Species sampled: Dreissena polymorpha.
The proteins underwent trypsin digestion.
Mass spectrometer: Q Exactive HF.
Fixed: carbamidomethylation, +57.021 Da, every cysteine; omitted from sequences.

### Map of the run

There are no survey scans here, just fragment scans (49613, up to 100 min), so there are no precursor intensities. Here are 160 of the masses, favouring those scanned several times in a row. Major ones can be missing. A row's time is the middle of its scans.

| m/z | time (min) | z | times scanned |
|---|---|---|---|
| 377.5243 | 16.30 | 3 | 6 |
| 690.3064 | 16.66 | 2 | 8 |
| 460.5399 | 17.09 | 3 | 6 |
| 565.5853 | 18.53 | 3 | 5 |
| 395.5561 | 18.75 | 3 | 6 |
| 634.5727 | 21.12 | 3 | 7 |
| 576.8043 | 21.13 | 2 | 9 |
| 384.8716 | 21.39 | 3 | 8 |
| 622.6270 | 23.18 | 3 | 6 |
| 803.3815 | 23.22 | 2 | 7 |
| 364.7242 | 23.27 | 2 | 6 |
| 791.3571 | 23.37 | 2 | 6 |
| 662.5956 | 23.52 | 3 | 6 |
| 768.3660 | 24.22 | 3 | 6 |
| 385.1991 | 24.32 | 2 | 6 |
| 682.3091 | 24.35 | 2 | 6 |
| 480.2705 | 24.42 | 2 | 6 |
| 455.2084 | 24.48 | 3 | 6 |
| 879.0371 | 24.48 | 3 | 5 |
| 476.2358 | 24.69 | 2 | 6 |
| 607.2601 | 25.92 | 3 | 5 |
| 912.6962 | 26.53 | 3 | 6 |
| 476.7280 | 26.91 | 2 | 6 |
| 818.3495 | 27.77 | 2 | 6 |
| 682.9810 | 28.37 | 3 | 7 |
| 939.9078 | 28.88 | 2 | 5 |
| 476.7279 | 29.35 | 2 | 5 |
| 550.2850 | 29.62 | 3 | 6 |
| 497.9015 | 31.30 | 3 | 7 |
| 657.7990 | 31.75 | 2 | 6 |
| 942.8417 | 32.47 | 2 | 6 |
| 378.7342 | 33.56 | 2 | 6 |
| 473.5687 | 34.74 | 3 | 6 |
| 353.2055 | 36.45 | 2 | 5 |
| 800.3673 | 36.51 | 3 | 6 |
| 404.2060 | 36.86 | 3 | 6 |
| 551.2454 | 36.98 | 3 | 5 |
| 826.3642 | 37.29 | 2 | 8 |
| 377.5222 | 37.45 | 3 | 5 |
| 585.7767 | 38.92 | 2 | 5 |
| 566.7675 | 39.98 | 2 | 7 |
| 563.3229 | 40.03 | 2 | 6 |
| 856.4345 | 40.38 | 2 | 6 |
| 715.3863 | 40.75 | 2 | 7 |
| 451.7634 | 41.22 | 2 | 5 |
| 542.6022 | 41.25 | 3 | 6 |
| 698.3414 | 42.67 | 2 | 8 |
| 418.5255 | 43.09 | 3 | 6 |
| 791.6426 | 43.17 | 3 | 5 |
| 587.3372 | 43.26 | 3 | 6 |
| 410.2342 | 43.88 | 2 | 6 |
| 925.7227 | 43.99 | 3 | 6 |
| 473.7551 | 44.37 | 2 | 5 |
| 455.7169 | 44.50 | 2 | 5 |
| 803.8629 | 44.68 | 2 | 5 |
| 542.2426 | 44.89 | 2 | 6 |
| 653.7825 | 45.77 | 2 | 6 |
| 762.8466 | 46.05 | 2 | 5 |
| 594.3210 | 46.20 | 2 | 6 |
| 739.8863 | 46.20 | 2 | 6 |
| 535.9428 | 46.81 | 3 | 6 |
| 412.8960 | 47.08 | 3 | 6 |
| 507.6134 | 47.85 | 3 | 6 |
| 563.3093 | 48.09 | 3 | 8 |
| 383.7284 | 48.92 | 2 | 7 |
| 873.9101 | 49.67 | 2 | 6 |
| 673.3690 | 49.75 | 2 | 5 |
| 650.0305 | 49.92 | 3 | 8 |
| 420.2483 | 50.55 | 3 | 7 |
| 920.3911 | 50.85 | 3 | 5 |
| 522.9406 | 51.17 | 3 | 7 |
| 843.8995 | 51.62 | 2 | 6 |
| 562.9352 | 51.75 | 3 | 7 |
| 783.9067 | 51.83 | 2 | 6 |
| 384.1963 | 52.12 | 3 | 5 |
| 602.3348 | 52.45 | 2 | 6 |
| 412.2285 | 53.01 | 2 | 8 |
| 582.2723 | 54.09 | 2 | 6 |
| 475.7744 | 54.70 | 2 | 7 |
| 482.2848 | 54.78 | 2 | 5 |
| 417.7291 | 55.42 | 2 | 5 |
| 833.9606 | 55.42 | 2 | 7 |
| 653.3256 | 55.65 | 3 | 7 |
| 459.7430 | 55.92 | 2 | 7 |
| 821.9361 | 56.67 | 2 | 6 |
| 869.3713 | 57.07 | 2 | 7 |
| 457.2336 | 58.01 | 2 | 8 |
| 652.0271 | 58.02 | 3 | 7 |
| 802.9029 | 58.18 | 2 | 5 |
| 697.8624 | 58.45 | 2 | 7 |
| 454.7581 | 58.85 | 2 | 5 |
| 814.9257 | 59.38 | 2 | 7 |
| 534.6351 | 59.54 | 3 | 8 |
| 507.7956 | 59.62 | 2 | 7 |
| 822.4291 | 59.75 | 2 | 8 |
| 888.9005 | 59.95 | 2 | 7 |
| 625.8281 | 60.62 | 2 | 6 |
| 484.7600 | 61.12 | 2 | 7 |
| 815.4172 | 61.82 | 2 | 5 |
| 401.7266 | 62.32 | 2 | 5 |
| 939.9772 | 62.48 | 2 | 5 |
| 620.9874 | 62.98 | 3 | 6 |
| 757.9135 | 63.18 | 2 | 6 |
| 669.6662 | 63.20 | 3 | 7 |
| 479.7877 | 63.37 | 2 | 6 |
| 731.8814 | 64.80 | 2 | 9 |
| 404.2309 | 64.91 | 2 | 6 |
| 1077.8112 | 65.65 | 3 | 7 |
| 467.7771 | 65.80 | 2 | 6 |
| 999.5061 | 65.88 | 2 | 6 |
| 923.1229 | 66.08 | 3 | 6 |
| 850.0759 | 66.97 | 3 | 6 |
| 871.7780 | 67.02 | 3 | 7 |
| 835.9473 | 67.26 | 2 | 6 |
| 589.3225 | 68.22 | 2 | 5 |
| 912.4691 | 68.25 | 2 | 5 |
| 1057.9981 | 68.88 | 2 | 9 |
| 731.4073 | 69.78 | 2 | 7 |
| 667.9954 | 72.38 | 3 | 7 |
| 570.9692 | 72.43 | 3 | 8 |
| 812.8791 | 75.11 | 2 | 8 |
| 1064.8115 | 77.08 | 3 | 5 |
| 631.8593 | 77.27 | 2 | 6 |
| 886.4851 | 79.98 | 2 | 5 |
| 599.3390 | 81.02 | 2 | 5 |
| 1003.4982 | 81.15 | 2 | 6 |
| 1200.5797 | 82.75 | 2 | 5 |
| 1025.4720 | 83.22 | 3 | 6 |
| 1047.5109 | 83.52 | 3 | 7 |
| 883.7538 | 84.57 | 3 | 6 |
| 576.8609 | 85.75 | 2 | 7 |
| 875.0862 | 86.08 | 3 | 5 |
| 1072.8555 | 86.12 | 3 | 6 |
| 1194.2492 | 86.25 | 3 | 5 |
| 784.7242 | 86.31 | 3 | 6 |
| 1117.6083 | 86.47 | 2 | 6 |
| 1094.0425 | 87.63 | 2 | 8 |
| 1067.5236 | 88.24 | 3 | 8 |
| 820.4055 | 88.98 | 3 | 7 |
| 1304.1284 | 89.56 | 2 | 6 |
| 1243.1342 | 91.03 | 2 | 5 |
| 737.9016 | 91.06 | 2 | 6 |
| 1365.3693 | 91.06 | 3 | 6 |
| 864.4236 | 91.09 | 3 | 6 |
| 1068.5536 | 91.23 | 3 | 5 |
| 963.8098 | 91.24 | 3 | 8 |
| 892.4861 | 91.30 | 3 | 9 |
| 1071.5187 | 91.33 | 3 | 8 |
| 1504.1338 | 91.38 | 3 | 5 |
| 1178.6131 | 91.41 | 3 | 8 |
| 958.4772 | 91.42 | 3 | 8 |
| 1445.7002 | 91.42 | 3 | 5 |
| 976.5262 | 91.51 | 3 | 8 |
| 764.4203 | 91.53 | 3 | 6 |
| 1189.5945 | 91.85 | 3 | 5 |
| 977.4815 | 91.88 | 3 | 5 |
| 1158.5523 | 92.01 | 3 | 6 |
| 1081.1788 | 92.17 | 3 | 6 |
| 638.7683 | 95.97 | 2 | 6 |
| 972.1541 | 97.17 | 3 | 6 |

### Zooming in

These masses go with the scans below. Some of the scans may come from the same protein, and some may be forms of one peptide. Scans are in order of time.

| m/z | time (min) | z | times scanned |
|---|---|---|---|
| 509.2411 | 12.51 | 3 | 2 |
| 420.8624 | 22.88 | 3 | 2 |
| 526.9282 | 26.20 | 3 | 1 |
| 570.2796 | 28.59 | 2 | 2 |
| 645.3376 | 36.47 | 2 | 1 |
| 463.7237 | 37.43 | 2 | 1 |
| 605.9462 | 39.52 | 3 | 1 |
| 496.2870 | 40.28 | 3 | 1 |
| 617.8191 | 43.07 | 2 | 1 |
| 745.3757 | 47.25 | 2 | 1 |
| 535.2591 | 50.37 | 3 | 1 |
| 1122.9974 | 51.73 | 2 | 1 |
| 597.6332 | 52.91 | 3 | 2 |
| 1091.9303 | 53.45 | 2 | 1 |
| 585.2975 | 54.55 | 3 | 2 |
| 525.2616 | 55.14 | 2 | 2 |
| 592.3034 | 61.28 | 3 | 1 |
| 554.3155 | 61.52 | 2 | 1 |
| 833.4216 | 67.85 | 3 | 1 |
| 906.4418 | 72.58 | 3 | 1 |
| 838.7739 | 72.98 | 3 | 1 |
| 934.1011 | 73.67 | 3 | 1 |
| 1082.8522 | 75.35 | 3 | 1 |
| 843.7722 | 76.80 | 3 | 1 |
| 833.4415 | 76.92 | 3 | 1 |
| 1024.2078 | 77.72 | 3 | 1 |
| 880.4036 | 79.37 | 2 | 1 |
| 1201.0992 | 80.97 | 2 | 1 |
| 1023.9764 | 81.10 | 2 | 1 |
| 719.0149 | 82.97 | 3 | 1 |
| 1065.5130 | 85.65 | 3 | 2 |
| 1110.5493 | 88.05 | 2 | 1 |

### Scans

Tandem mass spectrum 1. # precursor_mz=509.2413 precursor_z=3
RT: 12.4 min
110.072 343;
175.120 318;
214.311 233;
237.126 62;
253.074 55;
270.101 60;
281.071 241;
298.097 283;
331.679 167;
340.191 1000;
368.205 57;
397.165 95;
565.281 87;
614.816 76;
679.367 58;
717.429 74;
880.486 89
Assignment: CHVTYADPNRHR (confidence 90%)
Matched peaks:
y5++: 340.191
Imm-H: 110.072
y1+: 175.120
b2+: 298.097
y5-NH3++: 331.679
b3+: 397.165
y9++: 565.281
y10++: 614.816
a2+: 270.101
int(PNR): 368.205

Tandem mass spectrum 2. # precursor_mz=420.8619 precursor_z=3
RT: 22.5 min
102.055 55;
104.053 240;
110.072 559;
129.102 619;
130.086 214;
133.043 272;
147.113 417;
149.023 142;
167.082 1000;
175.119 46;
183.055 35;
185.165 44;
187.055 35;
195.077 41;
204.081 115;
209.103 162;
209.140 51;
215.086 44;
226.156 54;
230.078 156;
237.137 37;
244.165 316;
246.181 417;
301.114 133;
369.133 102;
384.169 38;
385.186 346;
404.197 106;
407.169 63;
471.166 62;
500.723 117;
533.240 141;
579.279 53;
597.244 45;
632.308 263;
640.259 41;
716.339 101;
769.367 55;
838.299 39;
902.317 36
Assignment: EKCAHVECPK as its M+3 isotope (confidence 90%)
Matched peaks:
y1-H2O+: 129.102
Imm-H: 110.072
y1+: 147.113
y6++: 385.186
y2+: 244.165
Imm-C(cam): 133.043
y5+: 632.308
y1-NH3+: 130.086
y4+: 533.240
y8++: 500.723
y3+: 404.197
int(CAH): 369.133
y6+: 769.367
a1+: 102.055
y2-H2O+: 226.156

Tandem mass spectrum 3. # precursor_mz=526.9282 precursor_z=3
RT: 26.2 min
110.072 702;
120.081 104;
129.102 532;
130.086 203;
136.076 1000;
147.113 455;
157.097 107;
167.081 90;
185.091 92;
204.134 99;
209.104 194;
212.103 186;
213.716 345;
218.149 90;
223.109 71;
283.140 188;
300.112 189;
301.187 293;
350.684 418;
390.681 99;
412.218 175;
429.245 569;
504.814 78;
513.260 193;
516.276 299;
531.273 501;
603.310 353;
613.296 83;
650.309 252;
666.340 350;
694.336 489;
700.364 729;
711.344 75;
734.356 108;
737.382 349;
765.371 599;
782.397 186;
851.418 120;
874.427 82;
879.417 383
Assignment: CRITYANPSSPNAK (confidence 99%)
Matched peaks:
Imm-Y: 136.076
y7+: 700.364
b6+: 765.371
y4+: 429.245
y1-H2O+: 129.102
b4+: 531.273
b5+: 694.336
y1+: 147.113
y7++: 350.684
b7+: 879.417
y6+: 603.310
a5+: 666.340
a6+: 737.382
y5+: 516.276
y1-NH3+: 130.086
b4-H2O+: 513.260
b2-NH3+: 300.112
int(ANP): 283.140
int(NP): 212.103
b3-H2O+: 412.218
a7+: 851.418
int(PS-CO): 157.097
int(PS): 185.091
y2+: 218.149
int(PS-H2O): 167.081

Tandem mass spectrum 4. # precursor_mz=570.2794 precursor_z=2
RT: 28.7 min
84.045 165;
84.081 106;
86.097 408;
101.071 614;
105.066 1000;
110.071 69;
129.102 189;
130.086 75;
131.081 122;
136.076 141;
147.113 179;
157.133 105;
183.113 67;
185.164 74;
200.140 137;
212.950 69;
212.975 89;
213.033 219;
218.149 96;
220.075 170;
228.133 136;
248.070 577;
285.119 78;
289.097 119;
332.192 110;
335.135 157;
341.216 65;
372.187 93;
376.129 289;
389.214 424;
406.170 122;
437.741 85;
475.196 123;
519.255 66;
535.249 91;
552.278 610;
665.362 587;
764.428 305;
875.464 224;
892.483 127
Assignment: SCQVIYGNAK (confidence 99%)
Matched peaks:
Imm-Q: 101.071
y5+: 552.278
y6+: 665.362
b2+: 248.070
y4+: 389.214
Imm-L/I: 86.097
y7+: 764.428
b3+: 376.129
y8-NH3+: 875.464
y1-H2O+: 129.102
y1+: 147.113
a2+: 220.075
Imm-Q-NH3: 84.045
int(YGN): 335.135
Imm-Y: 136.076
y2-H2O+: 200.140
int(QV): 228.133
y8+: 892.483
b4+: 475.196
int(YGNA): 406.170
int(CQ): 289.097
y3+: 332.192
Imm-K-NH3: 84.081
y2+: 218.149
y4-NH3+: 372.187
y5-NH3+: 535.249
y1-NH3+: 130.086
int(QVI): 341.216

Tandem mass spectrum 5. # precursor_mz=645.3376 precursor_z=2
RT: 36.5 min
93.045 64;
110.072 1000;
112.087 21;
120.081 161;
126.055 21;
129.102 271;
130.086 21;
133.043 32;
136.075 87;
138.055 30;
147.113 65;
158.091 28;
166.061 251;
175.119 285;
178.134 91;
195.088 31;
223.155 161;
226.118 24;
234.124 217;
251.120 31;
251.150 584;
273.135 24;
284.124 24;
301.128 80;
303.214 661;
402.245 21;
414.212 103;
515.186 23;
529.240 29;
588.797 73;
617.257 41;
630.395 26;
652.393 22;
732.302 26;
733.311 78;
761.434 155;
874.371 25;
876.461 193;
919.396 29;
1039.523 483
Assignment: LHYDMVIDKR (confidence 99%)
Matched peaks:
Imm-H: 110.072
y2+: 303.214
b2+: 251.150
y8+: 1039.523
y1+: 175.119
y7+: 876.461
a2+: 223.155
y6+: 761.434
b3+: 414.212
Imm-Y: 136.075
int(HY): 301.128
y9++: 588.797
b4+: 529.240
y1-NH3+: 158.091
y5+: 630.395
int(HY-CO): 273.135
Imm-R-NH3: 112.087

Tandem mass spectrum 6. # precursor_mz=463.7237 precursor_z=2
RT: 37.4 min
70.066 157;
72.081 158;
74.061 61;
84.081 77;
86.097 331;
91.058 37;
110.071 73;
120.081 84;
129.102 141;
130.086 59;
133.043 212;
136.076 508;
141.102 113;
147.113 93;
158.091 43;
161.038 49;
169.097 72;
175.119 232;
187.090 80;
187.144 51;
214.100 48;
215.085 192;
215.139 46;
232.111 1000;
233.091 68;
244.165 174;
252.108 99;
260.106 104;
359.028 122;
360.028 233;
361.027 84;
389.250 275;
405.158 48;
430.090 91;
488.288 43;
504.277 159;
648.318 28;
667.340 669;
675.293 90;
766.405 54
Assignment: CVYDTIR (confidence 99%)
Matched peaks:
a2+: 232.111
y5+: 667.340
Imm-Y: 136.076
Imm-L/I: 86.097
y3+: 389.250
y1+: 175.119
a1+: 133.043
y4+: 504.277
Imm-V: 72.081
b2+: 260.106
Imm-T: 74.061
y6+: 766.405
int(TI-CO): 187.144
b3-H2O+: 405.158
int(TI): 215.139
y1-NH3+: 158.091

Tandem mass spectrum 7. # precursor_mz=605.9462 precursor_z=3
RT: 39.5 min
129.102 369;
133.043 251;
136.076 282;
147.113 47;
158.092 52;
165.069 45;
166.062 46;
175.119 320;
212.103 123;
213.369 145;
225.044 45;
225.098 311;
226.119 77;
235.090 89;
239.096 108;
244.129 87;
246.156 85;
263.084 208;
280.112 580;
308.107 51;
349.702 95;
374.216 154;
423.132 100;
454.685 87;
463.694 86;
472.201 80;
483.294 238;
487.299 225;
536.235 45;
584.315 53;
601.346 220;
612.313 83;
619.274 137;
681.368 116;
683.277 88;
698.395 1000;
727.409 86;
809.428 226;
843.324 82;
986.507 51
Assignment: CFDKYEM[Oxidation]QPNLQAR (confidence 99%)
Matched peaks:
y6+: 698.395
a2+: 280.112
y1+: 175.119
Imm-Y: 136.076
a1+: 133.043
y7-NH3+: 809.428
y4+: 487.299
y5+: 601.346
y3+: 374.216
int(PN): 212.103
y6-NH3+: 681.368
b3+: 423.132
y6++: 349.702
int(DK): 244.129
y2+: 246.156
b6+: 843.324
int(QP): 226.119
y5-NH3+: 584.315
y1-NH3+: 158.092
b2+: 308.107
int(DKYE): 536.235

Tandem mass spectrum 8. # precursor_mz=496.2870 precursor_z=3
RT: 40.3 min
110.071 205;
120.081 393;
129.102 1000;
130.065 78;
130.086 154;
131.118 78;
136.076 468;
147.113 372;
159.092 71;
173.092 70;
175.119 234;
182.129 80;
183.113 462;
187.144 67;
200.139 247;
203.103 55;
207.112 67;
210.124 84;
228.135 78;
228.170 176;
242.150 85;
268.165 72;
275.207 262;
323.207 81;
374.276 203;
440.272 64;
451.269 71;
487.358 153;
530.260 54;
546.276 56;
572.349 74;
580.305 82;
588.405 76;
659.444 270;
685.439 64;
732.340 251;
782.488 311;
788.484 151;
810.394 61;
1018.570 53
Assignment: QVLQETEATIVKK (confidence 99%)
Matched peaks:
y1-H2O+: 129.102
y1+: 147.113
y6+: 659.444
y2+: 275.207
a2+: 200.139
y3+: 374.276
y1-NH3+: 130.086
y4+: 487.358
y7+: 788.484
b2-H2O+: 210.124
b5-H2O+: 580.305
b3-H2O+: 323.207
b2+: 228.135
y5+: 588.405
b4-H2O+: 451.269
b7-H2O+: 810.394
y9+: 1018.570

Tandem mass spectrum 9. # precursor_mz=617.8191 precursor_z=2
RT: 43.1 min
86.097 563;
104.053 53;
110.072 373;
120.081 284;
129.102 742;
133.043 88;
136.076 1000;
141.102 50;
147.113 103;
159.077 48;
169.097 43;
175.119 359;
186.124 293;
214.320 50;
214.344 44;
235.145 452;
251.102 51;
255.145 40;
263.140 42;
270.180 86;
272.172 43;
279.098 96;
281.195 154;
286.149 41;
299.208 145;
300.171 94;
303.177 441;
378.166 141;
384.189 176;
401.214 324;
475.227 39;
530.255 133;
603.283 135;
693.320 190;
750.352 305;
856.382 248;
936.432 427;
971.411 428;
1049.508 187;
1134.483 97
Assignment: GKLWFQGDQR (confidence 99%)
Matched peaks:
Imm-L/I: 86.097
y2+: 303.177
y7+: 936.432
y1+: 175.119
y6+: 750.352
b2+: 186.124
Imm-F: 120.081
y8+: 1049.508
b3-H2O+: 281.195
b3+: 299.208
y5+: 603.283
b2-NH3+: 169.097
y2-NH3+: 286.149
y4+: 475.227

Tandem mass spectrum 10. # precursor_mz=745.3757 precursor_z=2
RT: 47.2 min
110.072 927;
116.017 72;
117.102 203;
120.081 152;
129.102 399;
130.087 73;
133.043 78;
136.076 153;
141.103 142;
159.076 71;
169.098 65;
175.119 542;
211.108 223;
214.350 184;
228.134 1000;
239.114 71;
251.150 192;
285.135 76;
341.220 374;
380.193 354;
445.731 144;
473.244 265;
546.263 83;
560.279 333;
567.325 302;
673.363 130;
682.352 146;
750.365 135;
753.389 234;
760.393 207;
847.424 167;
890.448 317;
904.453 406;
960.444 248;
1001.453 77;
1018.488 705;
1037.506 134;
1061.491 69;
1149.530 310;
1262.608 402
Assignment: VQLMNGSSISPNSR (confidence 99%)
Matched peaks:
b2+: 228.134
y10+: 1018.488
y1+: 175.119
y9+: 904.453
y12+: 1262.608
b3+: 341.220
y5+: 560.279
y11+: 1149.530
y4+: 473.244
b2-NH3+: 211.108
y7+: 760.393
y8+: 847.424
y6+: 673.363
y10-NH3+: 1001.453

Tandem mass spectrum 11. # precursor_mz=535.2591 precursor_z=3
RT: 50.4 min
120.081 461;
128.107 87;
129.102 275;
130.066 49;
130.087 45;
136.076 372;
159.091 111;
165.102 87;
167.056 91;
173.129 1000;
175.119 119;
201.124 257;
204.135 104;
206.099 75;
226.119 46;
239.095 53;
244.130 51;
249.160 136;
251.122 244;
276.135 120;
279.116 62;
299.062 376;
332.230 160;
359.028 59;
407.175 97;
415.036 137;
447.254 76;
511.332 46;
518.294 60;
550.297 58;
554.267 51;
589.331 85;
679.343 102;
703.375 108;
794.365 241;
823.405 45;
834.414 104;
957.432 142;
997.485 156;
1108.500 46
Assignment: TVMFQYMNAADKGK (confidence 99%)
Matched peaks:
a2+: 173.129
Imm-F: 120.081
Imm-Y: 136.076
y1-H2O+: 129.102
b2+: 201.124
int(MF-CO): 251.122
y3+: 332.230
y9+: 997.485
int(FQ): 276.135
y7+: 703.375
y2+: 204.135
y8+: 834.414
int(MFQ): 407.175
y6+: 589.331
y4+: 447.254
int(MF): 279.116
y5+: 518.294
y10-H2O++: 554.267
int(DK): 244.130
y1-NH3+: 130.087
Probably mixed in: IYDEFVER (2+), giving y1+ 175.119, y4+ 550.297, y5+ 679.343, y6+ 794.365, y7+ 957.432

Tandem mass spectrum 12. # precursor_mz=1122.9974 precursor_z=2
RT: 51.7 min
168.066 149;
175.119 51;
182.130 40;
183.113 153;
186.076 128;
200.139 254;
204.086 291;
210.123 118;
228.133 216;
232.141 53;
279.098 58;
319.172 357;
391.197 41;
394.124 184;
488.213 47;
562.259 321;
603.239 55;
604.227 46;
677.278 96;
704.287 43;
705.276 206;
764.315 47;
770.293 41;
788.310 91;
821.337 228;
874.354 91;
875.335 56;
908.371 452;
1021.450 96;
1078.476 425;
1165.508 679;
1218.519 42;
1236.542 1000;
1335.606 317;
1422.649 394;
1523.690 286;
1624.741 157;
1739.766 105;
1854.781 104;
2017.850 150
Assignment: QVYDDTTSVASGLSGSDQDSGR (confidence 99%)
Matched peaks:
y13+: 1236.542
y12+: 1165.508
y9+: 908.371
y11+: 1078.476
y15+: 1422.649
y3+: 319.172
y5+: 562.259
y14+: 1335.606
y16+: 1523.690
a2+: 200.139
y8+: 821.337
b2+: 228.133
b6-NH3+: 705.276
int(YDD): 394.124
y17+: 1624.741
y20+: 2017.850
b2-H2O+: 210.123
y18+: 1739.766
y19+: 1854.781
y6+: 677.278
y10+: 1021.450
int(YD): 279.098
b5-H2O+: 603.239
y2+: 232.141
y1+: 175.119
b4-H2O+: 488.213
y7+: 764.315
b5-NH3+: 604.227
b6-H2O+: 704.287
b3+: 391.197

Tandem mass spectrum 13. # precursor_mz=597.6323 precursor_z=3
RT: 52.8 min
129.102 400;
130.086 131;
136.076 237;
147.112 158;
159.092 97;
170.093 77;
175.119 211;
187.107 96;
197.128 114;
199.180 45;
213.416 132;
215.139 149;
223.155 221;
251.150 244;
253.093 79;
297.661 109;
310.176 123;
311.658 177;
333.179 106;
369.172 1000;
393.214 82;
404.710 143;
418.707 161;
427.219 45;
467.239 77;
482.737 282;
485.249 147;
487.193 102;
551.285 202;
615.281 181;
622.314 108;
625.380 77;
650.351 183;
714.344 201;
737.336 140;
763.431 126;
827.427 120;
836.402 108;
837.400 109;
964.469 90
Assignment: HLSFHDVQIVSAM[Oxidation]YK (confidence 99%)
Matched peaks:
b6++: 369.172
y1-H2O+: 129.102
b8++: 482.737
b2+: 251.150
Imm-Y: 136.076
a2+: 223.155
y5-CH4SO+: 551.285
y6+: 714.344
y6-CH4SO+: 650.351
y5+: 615.281
b5++: 311.658
b7++: 418.707
y1+: 147.112
b4+: 485.249
b6+: 737.336
y1-NH3+: 130.086
y7-CH4SO+: 763.431
y2+: 310.176
y7+: 827.427
b7+ isotope: 837.400
b7+: 836.402
b5+: 622.314
int(SFHD): 487.193
int(VS): 187.107
b8+: 964.469
y3-CH4SO+: 393.214
int(HD): 253.093
b4-H2O+: 467.239

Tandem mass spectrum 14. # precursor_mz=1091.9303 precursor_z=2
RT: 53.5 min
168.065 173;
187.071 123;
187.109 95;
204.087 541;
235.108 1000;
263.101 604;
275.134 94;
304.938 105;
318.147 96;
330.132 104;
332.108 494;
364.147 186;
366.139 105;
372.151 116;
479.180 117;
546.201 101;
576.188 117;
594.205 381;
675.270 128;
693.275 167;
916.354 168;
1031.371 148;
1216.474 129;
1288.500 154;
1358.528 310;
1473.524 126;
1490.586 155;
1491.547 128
Assignment: DFTDDVDSCETHSVDGQAAN (confidence 90%)
Matched peaks:
a2+: 235.108
b2+: 263.101
int(TDD): 332.108
b5+: 594.205
y13-NH3+: 1358.528
b3+: 364.147
b6+: 693.275
y14+: 1490.586
y12+: 1288.500
b6-H2O+: 675.270
b13-H2O+: 1491.547
y2-NH3+: 187.071
b4+: 479.180
b5-H2O+: 576.188
int(DGQA): 372.151
int(SV): 187.109
y3+: 275.134

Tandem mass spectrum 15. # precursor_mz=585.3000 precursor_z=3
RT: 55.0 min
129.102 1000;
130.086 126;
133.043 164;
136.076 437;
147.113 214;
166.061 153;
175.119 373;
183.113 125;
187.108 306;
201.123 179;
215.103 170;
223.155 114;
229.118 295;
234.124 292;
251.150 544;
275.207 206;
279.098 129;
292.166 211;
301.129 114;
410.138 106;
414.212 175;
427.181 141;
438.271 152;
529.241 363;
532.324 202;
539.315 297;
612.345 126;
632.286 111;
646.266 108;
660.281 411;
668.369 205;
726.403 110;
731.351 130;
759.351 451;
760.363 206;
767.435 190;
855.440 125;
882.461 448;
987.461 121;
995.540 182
Assignment: LHYDMVIDVETYKK (confidence 99%)
Matched peaks:
y1-H2O+: 129.102
b2+: 251.150
b6+: 759.351
y7+: 882.461
Imm-Y: 136.076
b5+: 660.281
b4+: 529.241
int(DV-CO): 187.108
y4+: 539.315
int(ID): 229.118
y1+: 147.113
int(YK): 292.166
y2+: 275.207
y6+: 767.435
y8+: 995.540
int(ID-CO): 201.123
b3+: 414.212
int(DV): 215.103
y3+: 438.271
a6+: 731.351
int(YD): 279.098
y1-NH3+: 130.086
b8+: 987.461
int(HY): 301.129
a2+: 223.155
a5+: 632.286
int(YDM): 410.138

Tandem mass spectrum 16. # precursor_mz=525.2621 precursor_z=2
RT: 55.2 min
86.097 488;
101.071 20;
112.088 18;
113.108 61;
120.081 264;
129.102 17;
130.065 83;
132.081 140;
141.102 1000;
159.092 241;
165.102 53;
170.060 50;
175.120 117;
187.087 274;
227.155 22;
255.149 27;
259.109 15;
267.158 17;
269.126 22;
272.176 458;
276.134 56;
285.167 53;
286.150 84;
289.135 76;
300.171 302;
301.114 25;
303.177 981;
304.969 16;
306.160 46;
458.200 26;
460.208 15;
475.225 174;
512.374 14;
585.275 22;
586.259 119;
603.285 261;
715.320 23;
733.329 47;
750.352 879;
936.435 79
Compared with scan 9, this peptide measures about 185.11 Da lighter. Shared peaks include scan 9's y1+, y2+, y4+, y5+, y6+ and y7+.
Assignment: LWFQGDQR (confidence 99%)
Matched peaks:
y2+: 303.177
y6+: 750.352
Imm-L/I: 86.097
a2+: 272.176
b2+: 300.171
Imm-F: 120.081
y5+: 603.285
Imm-W: 159.092
y4+: 475.225
y5-NH3+: 586.259
y1+: 175.120
y2-NH3+: 286.150
y7+: 936.435
int(FQ): 276.134
y2-H2O+: 285.167
y6-NH3+: 733.329
y4-NH3+: 458.200
int(QGD): 301.114
y5-H2O+: 585.275
Imm-Q: 101.071
Imm-R-NH3: 112.088
y7-NH3++: 460.208

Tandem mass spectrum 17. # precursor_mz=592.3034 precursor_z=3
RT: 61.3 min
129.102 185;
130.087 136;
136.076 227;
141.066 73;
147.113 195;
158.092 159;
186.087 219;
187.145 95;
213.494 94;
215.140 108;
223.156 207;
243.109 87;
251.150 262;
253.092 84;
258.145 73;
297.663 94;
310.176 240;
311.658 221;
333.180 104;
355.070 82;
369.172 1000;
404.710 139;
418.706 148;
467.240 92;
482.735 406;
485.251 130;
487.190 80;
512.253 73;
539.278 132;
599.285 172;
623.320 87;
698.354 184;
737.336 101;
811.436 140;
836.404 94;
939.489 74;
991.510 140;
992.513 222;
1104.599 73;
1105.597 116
Against scan 13, the neutral mass is about 15.99 Da lighter. Shared peaks include scan 13's b5++, b6+, b6++, b7+, b7++, b8++, y1+ and y2+. Moved by the same mass: scan 13's y5+ to 599.285, y6+ to 698.354, y7+ to 811.436.
Assignment: HLSFHDVQIVSAMYK (confidence 99%)
Matched peaks:
b6++: 369.172
b8++: 482.735
b2+: 251.150
y2+: 310.176
Imm-Y: 136.076
b5++: 311.658
a2+: 223.156
y1+: 147.113
y1-H2O+: 129.102
y6+: 698.354
y5+: 599.285
b7++: 418.706
y7+: 811.436
y1-NH3+: 130.087
b9++: 539.278
b4+: 485.251
b6+: 737.336
b7+: 836.404
b4-H2O+: 467.240
b11-H2O++: 623.320
int(HD): 253.092
int(SFHD): 487.190
y8+: 939.489
y4+: 512.253
int(VSA): 258.145

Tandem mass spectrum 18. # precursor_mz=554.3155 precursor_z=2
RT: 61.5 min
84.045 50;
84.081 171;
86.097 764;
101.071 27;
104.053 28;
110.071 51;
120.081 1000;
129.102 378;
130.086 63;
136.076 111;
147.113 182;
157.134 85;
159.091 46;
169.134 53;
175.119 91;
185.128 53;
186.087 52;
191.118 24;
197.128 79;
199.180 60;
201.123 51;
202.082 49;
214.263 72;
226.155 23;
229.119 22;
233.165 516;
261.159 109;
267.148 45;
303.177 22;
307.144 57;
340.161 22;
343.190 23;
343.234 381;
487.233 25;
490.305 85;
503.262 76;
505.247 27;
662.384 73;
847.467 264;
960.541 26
Assignment: FLGQATFPVK (confidence 99%)
Matched peaks:
Imm-F: 120.081
Imm-L/I: 86.097
a2+: 233.165
y3+: 343.234
y1-H2O+: 129.102
y8+: 847.467
y1+: 147.113
Imm-K-NH3: 84.081
b2+: 261.159
y4+: 490.305
int(PV): 197.128
y6+: 662.384
y1-NH3+: 130.086
int(PV-CO): 169.134
int(GQ): 186.087
Imm-Q-NH3: 84.045
Imm-Q: 101.071
y9+: 960.541

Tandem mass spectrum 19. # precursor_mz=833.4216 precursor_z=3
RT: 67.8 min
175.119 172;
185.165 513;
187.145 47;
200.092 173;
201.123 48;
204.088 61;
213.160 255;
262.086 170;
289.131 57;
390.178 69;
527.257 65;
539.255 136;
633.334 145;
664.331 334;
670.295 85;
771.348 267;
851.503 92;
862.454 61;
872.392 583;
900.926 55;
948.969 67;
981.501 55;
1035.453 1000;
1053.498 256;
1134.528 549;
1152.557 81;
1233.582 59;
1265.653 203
Assignment: not identified

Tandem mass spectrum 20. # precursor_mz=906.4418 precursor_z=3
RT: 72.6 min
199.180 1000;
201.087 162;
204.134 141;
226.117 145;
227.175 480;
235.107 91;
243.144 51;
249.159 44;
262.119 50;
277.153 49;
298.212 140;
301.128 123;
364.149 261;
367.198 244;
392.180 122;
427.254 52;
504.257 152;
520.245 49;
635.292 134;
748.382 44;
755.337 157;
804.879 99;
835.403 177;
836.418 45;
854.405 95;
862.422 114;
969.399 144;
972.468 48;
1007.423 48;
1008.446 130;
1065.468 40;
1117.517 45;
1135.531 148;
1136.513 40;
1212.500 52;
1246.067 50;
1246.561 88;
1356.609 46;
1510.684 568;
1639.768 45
Assignment: LIAEYLDFNKPYDYHSIMHYGK (confidence 99%)
Matched peaks:
a2+: 199.180
y12+: 1510.684
b2+: 227.175
int(AEY): 364.149
y3+: 367.198
y7+: 835.403
int(AE): 201.087
y4+: 504.257
y9+: 1135.531
y2+: 204.134
b3+: 298.212
y5+: 635.292
int(YH): 301.128
int(YLD): 392.180
y20++ isotope: 1246.561
b4+: 427.254
int(NK): 243.144
y20++: 1246.067
int(FN): 262.119
int(YL): 277.153
y8+: 972.468
y9-H2O+: 1117.517
y6+: 748.382
int(YL-CO): 249.159

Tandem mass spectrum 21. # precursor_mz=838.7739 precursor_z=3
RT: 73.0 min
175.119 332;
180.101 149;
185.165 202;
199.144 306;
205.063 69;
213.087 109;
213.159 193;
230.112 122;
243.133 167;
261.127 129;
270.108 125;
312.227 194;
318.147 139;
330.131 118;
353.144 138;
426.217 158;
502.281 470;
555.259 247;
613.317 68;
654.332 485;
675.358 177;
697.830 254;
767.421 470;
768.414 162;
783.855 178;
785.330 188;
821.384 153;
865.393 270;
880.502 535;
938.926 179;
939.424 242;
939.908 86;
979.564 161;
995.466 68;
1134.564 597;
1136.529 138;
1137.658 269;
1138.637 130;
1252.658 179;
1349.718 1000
Assignment: VVLM[Oxidation]GLSGTQYPDGTVLIVENHR (confidence 99%)
Matched peaks:
y12+: 1349.718
y7+: 880.502
y5+: 654.332
y6+: 767.421
y1+: 175.119
b2+: 199.144
y10+: 1137.658
y4+: 555.259
int(VL-CO): 185.165
b3+: 312.227
int(VL): 213.159
y11+: 1252.658
y12++: 675.358
y8+: 979.564
y3+: 426.217
int(LM[Oxidation]G): 318.147
int(LM[Oxidation]): 261.127
int(PDG): 270.108
int(TQ): 230.112
int(PD): 213.087
int(M[Oxidation]G): 205.063

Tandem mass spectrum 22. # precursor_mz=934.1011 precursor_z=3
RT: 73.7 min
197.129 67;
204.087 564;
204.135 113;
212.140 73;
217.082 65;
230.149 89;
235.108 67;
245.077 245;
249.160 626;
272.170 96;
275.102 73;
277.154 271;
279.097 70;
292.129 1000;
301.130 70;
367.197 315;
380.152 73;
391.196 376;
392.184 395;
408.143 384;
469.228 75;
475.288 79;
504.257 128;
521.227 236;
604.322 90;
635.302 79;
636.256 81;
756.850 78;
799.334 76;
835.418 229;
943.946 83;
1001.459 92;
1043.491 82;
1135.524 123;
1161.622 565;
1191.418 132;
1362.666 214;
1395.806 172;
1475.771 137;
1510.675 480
Assignment: IYDEYLDFTKPYDYHSIMHYGK as its M+2 isotope (confidence 99%)
Matched peaks:
a2+: 249.160
y12+: 1510.675
b3+: 392.184
int(YDE): 408.143
y3+: 367.197
b2+: 277.154
b4+: 521.227
y7+: 835.418
y4+: 504.257
y9+: 1135.524
y2+: 204.135
y16++: 1001.459
y15++: 943.946
y5+: 635.302

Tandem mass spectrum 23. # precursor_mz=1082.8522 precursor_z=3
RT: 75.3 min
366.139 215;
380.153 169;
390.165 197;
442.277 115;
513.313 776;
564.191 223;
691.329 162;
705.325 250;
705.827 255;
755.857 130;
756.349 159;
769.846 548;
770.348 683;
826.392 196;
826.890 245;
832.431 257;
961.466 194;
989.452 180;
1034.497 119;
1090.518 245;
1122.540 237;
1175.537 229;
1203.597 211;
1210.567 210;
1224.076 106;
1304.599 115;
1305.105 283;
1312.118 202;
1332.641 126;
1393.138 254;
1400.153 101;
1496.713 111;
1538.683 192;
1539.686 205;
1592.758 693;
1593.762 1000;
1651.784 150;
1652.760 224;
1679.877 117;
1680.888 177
Assignment: IASESEESRWPHEIPYEIEEGFDAPGIR as its M+3 isotope (confidence 90%)
Matched peaks:
y14+ isotope: 1593.762
y5+: 513.313
y14+: 1592.758
b13++ isotope: 770.348
b13++: 769.846
y8+: 832.431
b12++ isotope: 705.827
b12++: 705.325
y10+: 1090.518
b14++ isotope: 826.890
b10+: 1175.537
y11+: 1203.597
b13+ isotope: 1539.686
int(PYE): 390.165
b14++: 826.392
y9+: 961.466
b13+: 1538.683
b9+: 989.452
y12+: 1332.641
y4+: 442.277

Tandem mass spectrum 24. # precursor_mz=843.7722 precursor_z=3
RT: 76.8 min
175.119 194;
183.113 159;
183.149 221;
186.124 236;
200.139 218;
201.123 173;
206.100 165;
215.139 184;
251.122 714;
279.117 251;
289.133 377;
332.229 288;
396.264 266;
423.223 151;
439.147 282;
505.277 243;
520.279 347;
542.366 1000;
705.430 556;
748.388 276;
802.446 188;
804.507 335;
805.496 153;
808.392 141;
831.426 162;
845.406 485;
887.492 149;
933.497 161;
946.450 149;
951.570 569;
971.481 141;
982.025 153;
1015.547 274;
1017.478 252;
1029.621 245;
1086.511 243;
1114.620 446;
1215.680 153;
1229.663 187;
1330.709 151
Assignment: MFCKPPPIDLDTYFVYPIGKK (confidence 99%)
Matched peaks:
y5+: 542.366
a2+: 251.122
y8+: 951.570
y6+: 705.430
y9+: 1114.620
int(CK): 289.133
int(PPPID): 520.279
y7+: 804.507
y3+: 332.229
b3+: 439.147
int(PIGK): 396.264
b2+: 279.117
b9+: 1086.511
int(GK): 186.124
y16++: 933.497
y10+: 1215.680
y17++: 982.025
y11+: 1330.709
int(PPID): 423.223
b8+: 971.481

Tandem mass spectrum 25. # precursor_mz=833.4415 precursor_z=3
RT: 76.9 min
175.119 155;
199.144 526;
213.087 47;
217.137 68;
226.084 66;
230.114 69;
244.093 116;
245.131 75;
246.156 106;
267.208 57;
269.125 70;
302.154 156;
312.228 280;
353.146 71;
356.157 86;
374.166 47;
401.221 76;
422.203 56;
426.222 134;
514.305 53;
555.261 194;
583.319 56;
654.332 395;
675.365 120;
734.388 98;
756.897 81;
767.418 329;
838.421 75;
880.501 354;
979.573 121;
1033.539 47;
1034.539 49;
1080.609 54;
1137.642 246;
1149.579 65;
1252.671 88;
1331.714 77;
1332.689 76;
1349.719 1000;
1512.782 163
Against scan 21, this peptide measures about 16.00 Da lighter. Recurring here: scan 21's y5+, y6+, y7+, y8+, y10+, y11+, y12+ and y12++.
Assignment: VVLMGLSGTQYPDGTVLIVENHR (confidence 99%)
Matched peaks:
y12+: 1349.719
b2+: 199.144
y5+: 654.332
y7+: 880.501
y6+: 767.418
b3+: 312.228
y10+: 1137.642
y4+: 555.261
y13+: 1512.782
int(LMG): 302.154
y1+: 175.119
y3+: 426.222
y8+: 979.573
y12++: 675.365
int(EN): 244.093
y11+: 1252.671
y13++: 756.897
y12-H2O+: 1331.714
int(VLMG): 401.221
y12-NH3+: 1332.689
int(LM): 245.131
int(TQ): 230.114
int(LM-CO): 217.137
int(EN-H2O): 226.084
y9+: 1080.609
int(SGTQ): 374.166
int(PD): 213.087

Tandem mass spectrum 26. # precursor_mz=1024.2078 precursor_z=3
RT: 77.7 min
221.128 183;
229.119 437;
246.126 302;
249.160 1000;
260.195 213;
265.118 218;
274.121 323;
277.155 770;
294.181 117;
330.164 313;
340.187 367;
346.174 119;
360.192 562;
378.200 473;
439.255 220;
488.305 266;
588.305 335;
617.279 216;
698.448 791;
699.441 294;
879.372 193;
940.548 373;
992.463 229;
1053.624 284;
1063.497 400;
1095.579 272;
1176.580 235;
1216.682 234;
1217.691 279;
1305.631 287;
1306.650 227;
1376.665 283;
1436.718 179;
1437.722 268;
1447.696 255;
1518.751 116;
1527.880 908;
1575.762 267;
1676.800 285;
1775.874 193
Assignment: LYTVEYLGNM[Oxidation]TGGKPTLYINQPIEVLK (confidence 90%)
Matched peaks:
a2+: 249.160
y13+: 1527.880
y6+: 698.448
b2+: 277.155
b3-H2O+: 360.192
b3+: 378.200
int(VE): 229.119
y8+: 940.548
int(PIE): 340.187
b5-H2O+: 588.305
int(TVE): 330.164
y9+: 1053.624
y10+ isotope: 1217.691
y4+: 488.305
y10+: 1216.682
int(PIEV): 439.255
int(YT): 265.118
y2+: 260.195

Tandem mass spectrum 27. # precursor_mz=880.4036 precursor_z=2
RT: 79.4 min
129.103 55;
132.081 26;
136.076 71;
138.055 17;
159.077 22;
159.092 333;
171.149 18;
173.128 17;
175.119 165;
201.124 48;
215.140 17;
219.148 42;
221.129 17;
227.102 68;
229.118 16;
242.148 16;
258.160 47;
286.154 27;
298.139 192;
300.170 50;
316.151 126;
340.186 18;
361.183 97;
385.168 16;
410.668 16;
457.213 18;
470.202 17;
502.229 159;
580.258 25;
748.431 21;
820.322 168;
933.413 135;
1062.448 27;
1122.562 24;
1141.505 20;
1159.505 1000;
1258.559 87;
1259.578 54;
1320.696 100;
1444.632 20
Assignment: DSIWVPELPSCDADR (confidence 99%)
Matched peaks:
y10+: 1159.505
Imm-W: 159.092
b3-H2O+: 298.139
y7+: 820.322
y1+: 175.119
b4+: 502.229
y8+: 933.413
b3+: 316.151
y3+: 361.183
y11+: 1258.559
int(PE): 227.102
int(IW): 300.170
int(SI): 201.124
int(WV-CO): 258.160
int(WV): 286.154
y9+: 1062.448
y10++: 580.258
y12+: 1444.632
y10-H2O+: 1141.505
int(PEL): 340.186
int(SI-CO): 173.128
y7++: 410.668

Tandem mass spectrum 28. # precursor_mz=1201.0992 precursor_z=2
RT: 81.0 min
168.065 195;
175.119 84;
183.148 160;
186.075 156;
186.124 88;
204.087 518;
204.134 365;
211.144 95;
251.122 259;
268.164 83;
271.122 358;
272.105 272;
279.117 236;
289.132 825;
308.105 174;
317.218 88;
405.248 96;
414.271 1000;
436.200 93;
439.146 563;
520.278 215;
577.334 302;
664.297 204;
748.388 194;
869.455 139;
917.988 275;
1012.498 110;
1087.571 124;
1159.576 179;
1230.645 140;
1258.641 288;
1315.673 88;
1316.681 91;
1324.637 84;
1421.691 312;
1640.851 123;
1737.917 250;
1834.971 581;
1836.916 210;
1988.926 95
Compared with scan 24, this peptide measures about 128.11 Da lighter. Shared peaks include scan 24's b2+ and b3+. Moved by the same mass, divided by the ion's charge: scan 24's y6+ to 577.334 (y5+ here), y10+ to 1087.571 (y9+ here), y16++ to 869.455 (y15++ here), y17++ to 917.988 (y16++ here).
Assignment: MFCKPPPIDLDTYFVYPIGK (confidence 99%)
Matched peaks:
y4+: 414.271
int(CK): 289.132
y16+: 1834.971
b3+: 439.146
y2+: 204.134
y5+: 577.334
y16++: 917.988
a2+: 251.122
y15+: 1737.917
b2+: 279.117
int(PPPID): 520.278
b5+: 664.297
int(FC): 308.105
int(PI-CO): 183.148
y15++: 869.455
y9+: 1087.571
y14+: 1640.851
int(PPPI): 405.248
int(PI): 211.144
int(FCK): 436.200
y11+ isotope: 1316.681
y2-H2O+: 186.124
y3+: 317.218
y11+: 1315.673
int(PIG): 268.164

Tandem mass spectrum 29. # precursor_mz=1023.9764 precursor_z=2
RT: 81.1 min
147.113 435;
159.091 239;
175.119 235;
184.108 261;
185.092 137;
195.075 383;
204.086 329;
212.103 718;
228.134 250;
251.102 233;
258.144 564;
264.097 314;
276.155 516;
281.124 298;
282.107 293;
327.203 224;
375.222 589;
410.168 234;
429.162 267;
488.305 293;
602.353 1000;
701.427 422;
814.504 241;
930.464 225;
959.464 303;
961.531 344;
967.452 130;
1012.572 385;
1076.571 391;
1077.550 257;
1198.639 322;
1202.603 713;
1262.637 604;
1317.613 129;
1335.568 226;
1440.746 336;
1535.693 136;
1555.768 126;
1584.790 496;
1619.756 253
Assignment: NPSEDGGQWDM[Oxidation]LVNLVEK (confidence 99%)
Matched peaks:
y5+: 602.353
b2+: 212.103
y10+: 1262.637
y3+: 375.222
y2-H2O+: 258.144
y2+: 276.155
y1+: 147.113
y6+: 701.427
y9+: 1076.571
y9-CH4SO+: 1012.572
b2-NH3+: 195.075
y8+: 961.531
y13-CH4SO+: 1440.746
y10-CH4SO+: 1198.639
b3-H2O+: 281.124
b3-NH3+: 282.107
y4+: 488.305
int(PSED): 429.162
a2+: 184.108
y14+: 1619.756
int(NL): 228.134
y7+: 814.504
Imm-W: 159.091
b4-H2O+: 410.168
int(LVN): 327.203
int(PS): 185.092
y14-CH4SO+: 1555.768

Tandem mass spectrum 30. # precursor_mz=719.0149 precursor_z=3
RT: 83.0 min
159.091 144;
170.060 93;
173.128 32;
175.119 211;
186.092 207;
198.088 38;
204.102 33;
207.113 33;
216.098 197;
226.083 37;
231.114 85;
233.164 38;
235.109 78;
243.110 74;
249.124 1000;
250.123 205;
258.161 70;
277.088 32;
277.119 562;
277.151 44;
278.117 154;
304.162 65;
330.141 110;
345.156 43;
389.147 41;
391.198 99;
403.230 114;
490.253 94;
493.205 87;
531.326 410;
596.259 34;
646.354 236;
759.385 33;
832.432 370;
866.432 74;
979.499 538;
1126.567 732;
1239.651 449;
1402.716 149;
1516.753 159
Assignment: FEFSQNYLFFWDKVER (confidence 99%)
Matched peaks:
a2+: 249.124
y8+: 1126.567
b2+: 277.119
y7+: 979.499
y9+: 1239.651
y4+: 531.326
y6+: 832.432
y5+: 646.354
y1+: 175.119
int(SQ): 216.098
y11+: 1516.753
y10+: 1402.716
Imm-W: 159.091
y3+: 403.230
int(SQN): 330.141
int(NYL): 391.198
y7++: 490.253
b4-H2O+: 493.205
int(FS): 235.109
int(QN): 243.110
y13++: 866.432
y2+: 304.162
int(SQ-H2O): 198.088
int(FS-CO): 207.113

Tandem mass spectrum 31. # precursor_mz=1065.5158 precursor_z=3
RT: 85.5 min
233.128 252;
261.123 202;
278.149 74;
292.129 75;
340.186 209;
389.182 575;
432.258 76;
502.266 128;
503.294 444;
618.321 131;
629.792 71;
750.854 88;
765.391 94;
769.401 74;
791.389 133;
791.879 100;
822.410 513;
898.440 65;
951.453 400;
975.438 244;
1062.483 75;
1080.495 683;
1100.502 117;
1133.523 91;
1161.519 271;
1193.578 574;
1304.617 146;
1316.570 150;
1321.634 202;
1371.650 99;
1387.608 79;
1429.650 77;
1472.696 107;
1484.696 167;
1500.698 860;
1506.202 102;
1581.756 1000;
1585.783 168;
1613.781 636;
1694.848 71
Assignment: IASESDESRWPLEIPYQIEEGFDASGIR (confidence 99%)
Matched peaks:
y14+: 1581.756
b13+: 1500.698
y10+: 1080.495
b14+: 1613.781
int(PYQ): 389.182
y11+: 1193.578
y8+: 822.410
y5+: 503.294
y9+: 951.453
b10+: 1161.519
int(PY-CO): 233.128
b9+: 975.438
int(PLE): 340.186
int(PY): 261.123
y12+: 1321.634
a14+: 1585.783
y13+: 1484.696
y12-NH3+: 1304.617
y14++: 791.389
y6+: 618.321
int(IPYQ): 502.266
a13+: 1472.696
b12+: 1371.650
y7+: 765.391
a10+: 1133.523
b13++: 750.854
y4+: 432.258
y10-H2O+: 1062.483
int(YQ): 292.129
y15+: 1694.848
b11++: 629.792

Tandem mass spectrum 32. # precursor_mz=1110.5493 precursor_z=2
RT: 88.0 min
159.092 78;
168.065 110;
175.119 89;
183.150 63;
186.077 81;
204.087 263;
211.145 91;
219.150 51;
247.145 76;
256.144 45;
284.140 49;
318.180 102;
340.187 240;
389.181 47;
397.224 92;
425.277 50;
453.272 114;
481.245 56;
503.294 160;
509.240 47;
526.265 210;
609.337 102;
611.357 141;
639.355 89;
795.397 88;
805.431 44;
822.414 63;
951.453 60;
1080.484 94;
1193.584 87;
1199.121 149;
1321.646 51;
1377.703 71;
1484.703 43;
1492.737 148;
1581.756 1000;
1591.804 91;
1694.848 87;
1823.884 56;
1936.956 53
Relative to scan 31, the neutral mass is about 974.44 Da lighter. The peaks in common include that scan's y8+, y9+, y10+, y11+, y12+, y13+, y14+ and y15+. Shifted by that mass: scan 31's b13+ to 526.265 (b4+ here).
Assignment: WPLEIPYQIEEGFDASGIR (confidence 99%)
Matched peaks:
y14+: 1581.756
int(PLE): 340.187
b4+: 526.265
y5+: 503.294
a5+: 611.357
int(PLEI): 453.272
y10+: 1080.484
b3+: 397.224
int(PL): 211.145
y1+: 175.119
b5+: 639.355
y11+: 1193.584
y15+: 1694.848
Imm-W: 159.092
int(PL-CO): 183.150
y8+: 822.414
y9+: 951.453
y16+: 1823.884
y17+: 1936.956
y12+: 1321.646
b2+: 284.140
int(PYQ): 389.181
a2+: 256.144
y13+: 1484.703

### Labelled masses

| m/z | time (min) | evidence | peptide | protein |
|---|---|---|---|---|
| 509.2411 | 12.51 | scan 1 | CHVTYADPNRHR | Metalloendopeptidase (A0A9D4FCS7) |
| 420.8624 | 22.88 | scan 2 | EKCAHVECPK as its M+3 isotope | a variant or close relative of Metalloendopeptidase (A0A9D4FCS7) |
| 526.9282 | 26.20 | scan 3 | CRITYANPSSPNAK | Metalloendopeptidase (A0A9D4FCS7) |
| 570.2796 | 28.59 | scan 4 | SCQVIYGNAK | Metalloendopeptidase (A0A9D4FCS7) |
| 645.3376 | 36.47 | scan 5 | LHYDMVIDKR | Metalloendopeptidase (A0A9D4FCS7) |
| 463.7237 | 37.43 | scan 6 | CVYDTIR | Metalloendopeptidase (A0A9D4FCS7) |
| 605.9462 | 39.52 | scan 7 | CFDKYEM[Oxidation]QPNLQAR | Metalloendopeptidase (A0A9D4FCS7) |
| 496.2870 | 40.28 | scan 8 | QVLQETEATIVKK | Phosphoinositide phospholipase C (A0A9D4E3A2) |
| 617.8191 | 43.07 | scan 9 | GKLWFQGDQR | Metalloendopeptidase (A0A9D4FCS7) |
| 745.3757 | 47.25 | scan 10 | VQLMNGSSISPNSR | Metalloendopeptidase (A0A9D4FCS7) |
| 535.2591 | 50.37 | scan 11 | TVMFQYMNAADKGK | Bleomycin hydrolase (A0A9D4ND52) |
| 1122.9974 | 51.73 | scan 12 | QVYDDTTSVASGLSGSDQDSGR | Metalloendopeptidase (A0A9D4FCS7) |
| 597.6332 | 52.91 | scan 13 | HLSFHDVQIVSAM[Oxidation]YK | Metalloendopeptidase (A0A9D4FCS7) |
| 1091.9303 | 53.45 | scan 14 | DFTDDVDSCETHSVDGQAAN | Metalloendopeptidase (A0A9D4FCS7) |
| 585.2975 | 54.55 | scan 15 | LHYDMVIDVETYKK | Metalloendopeptidase (A0A9D4FCS7) |
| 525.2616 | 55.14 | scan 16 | LWFQGDQR | Metalloendopeptidase (A0A9D4FCS7) |
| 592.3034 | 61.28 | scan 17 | HLSFHDVQIVSAMYK | Metalloendopeptidase (A0A9D4FCS7) |
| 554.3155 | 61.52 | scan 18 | FLGQATFPVK | Phosphoinositide phospholipase C (A0A9D4E3A2) |
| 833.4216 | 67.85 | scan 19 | unknown | - |
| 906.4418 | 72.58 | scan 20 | LIAEYLDFNKPYDYHSIMHYGK | Metalloendopeptidase (A0A9D4FCS7) |
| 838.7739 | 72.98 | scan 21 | VVLM[Oxidation]GLSGTQYPDGTVLIVENHR | Metalloendopeptidase (A0A9D4FCS7) |
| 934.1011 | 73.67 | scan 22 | IYDEYLDFTKPYDYHSIMHYGK as its M+2 isotope | Metalloendopeptidase (A0A9D4FCS7) |
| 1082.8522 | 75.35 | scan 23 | IASESEESRWPHEIPYEIEEGFDAPGIR as its M+3 isotope | Metalloendopeptidase (A0A9D4FCS7) |
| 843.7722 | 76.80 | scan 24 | MFCKPPPIDLDTYFVYPIGKK | Metalloendopeptidase (A0A9D4FCS7) |
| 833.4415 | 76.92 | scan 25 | VVLMGLSGTQYPDGTVLIVENHR | Metalloendopeptidase (A0A9D4FCS7) |
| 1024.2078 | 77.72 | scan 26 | LYTVEYLGNM[Oxidation]TGGKPTLYINQPIEVLK | Bleomycin hydrolase (A0A9D4ND52) |
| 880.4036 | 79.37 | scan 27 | DSIWVPELPSCDADR | a variant or close relative of Metalloendopeptidase (A0A9D4FCS7) |
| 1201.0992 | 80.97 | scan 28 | MFCKPPPIDLDTYFVYPIGK | Metalloendopeptidase (A0A9D4FCS7) |
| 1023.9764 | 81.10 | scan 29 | NPSEDGGQWDM[Oxidation]LVNLVEK | Bleomycin hydrolase (A0A9D4ND52) |
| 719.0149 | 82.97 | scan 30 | FEFSQNYLFFWDKVER | Bleomycin hydrolase (A0A9D4ND52) |
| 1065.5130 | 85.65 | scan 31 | IASESDESRWPLEIPYQIEEGFDASGIR | Metalloendopeptidase (A0A9D4FCS7) |
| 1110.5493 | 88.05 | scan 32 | WPLEIPYQIEEGFDASGIR | Metalloendopeptidase (A0A9D4FCS7) |

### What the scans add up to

- Scans 1, 2, 3, 4, 5, 6, 7, 9, 10, 12, 13, 14, 15, 16, 17, 20, 21, 22, 23, 24, 25, 27, 28, 31 and 32: 23 peptides of Metalloendopeptidase (DPMN_149958, A0A9D4FCS7) or of its close relatives.
- Scans 8 and 18: 2 peptides of Phosphoinositide phospholipase C (DPMN_174370, A0A9D4E3A2). These scans cover residues 266-275 and 350-362 of its 369 residues.
- Scans 11, 26, 29 and 30: 4 peptides of Bleomycin hydrolase (DPMN_015176, A0A9D4ND52). These scans cover residues 95-110, 139-156, 230-243 and 295-321 of its 467 residues.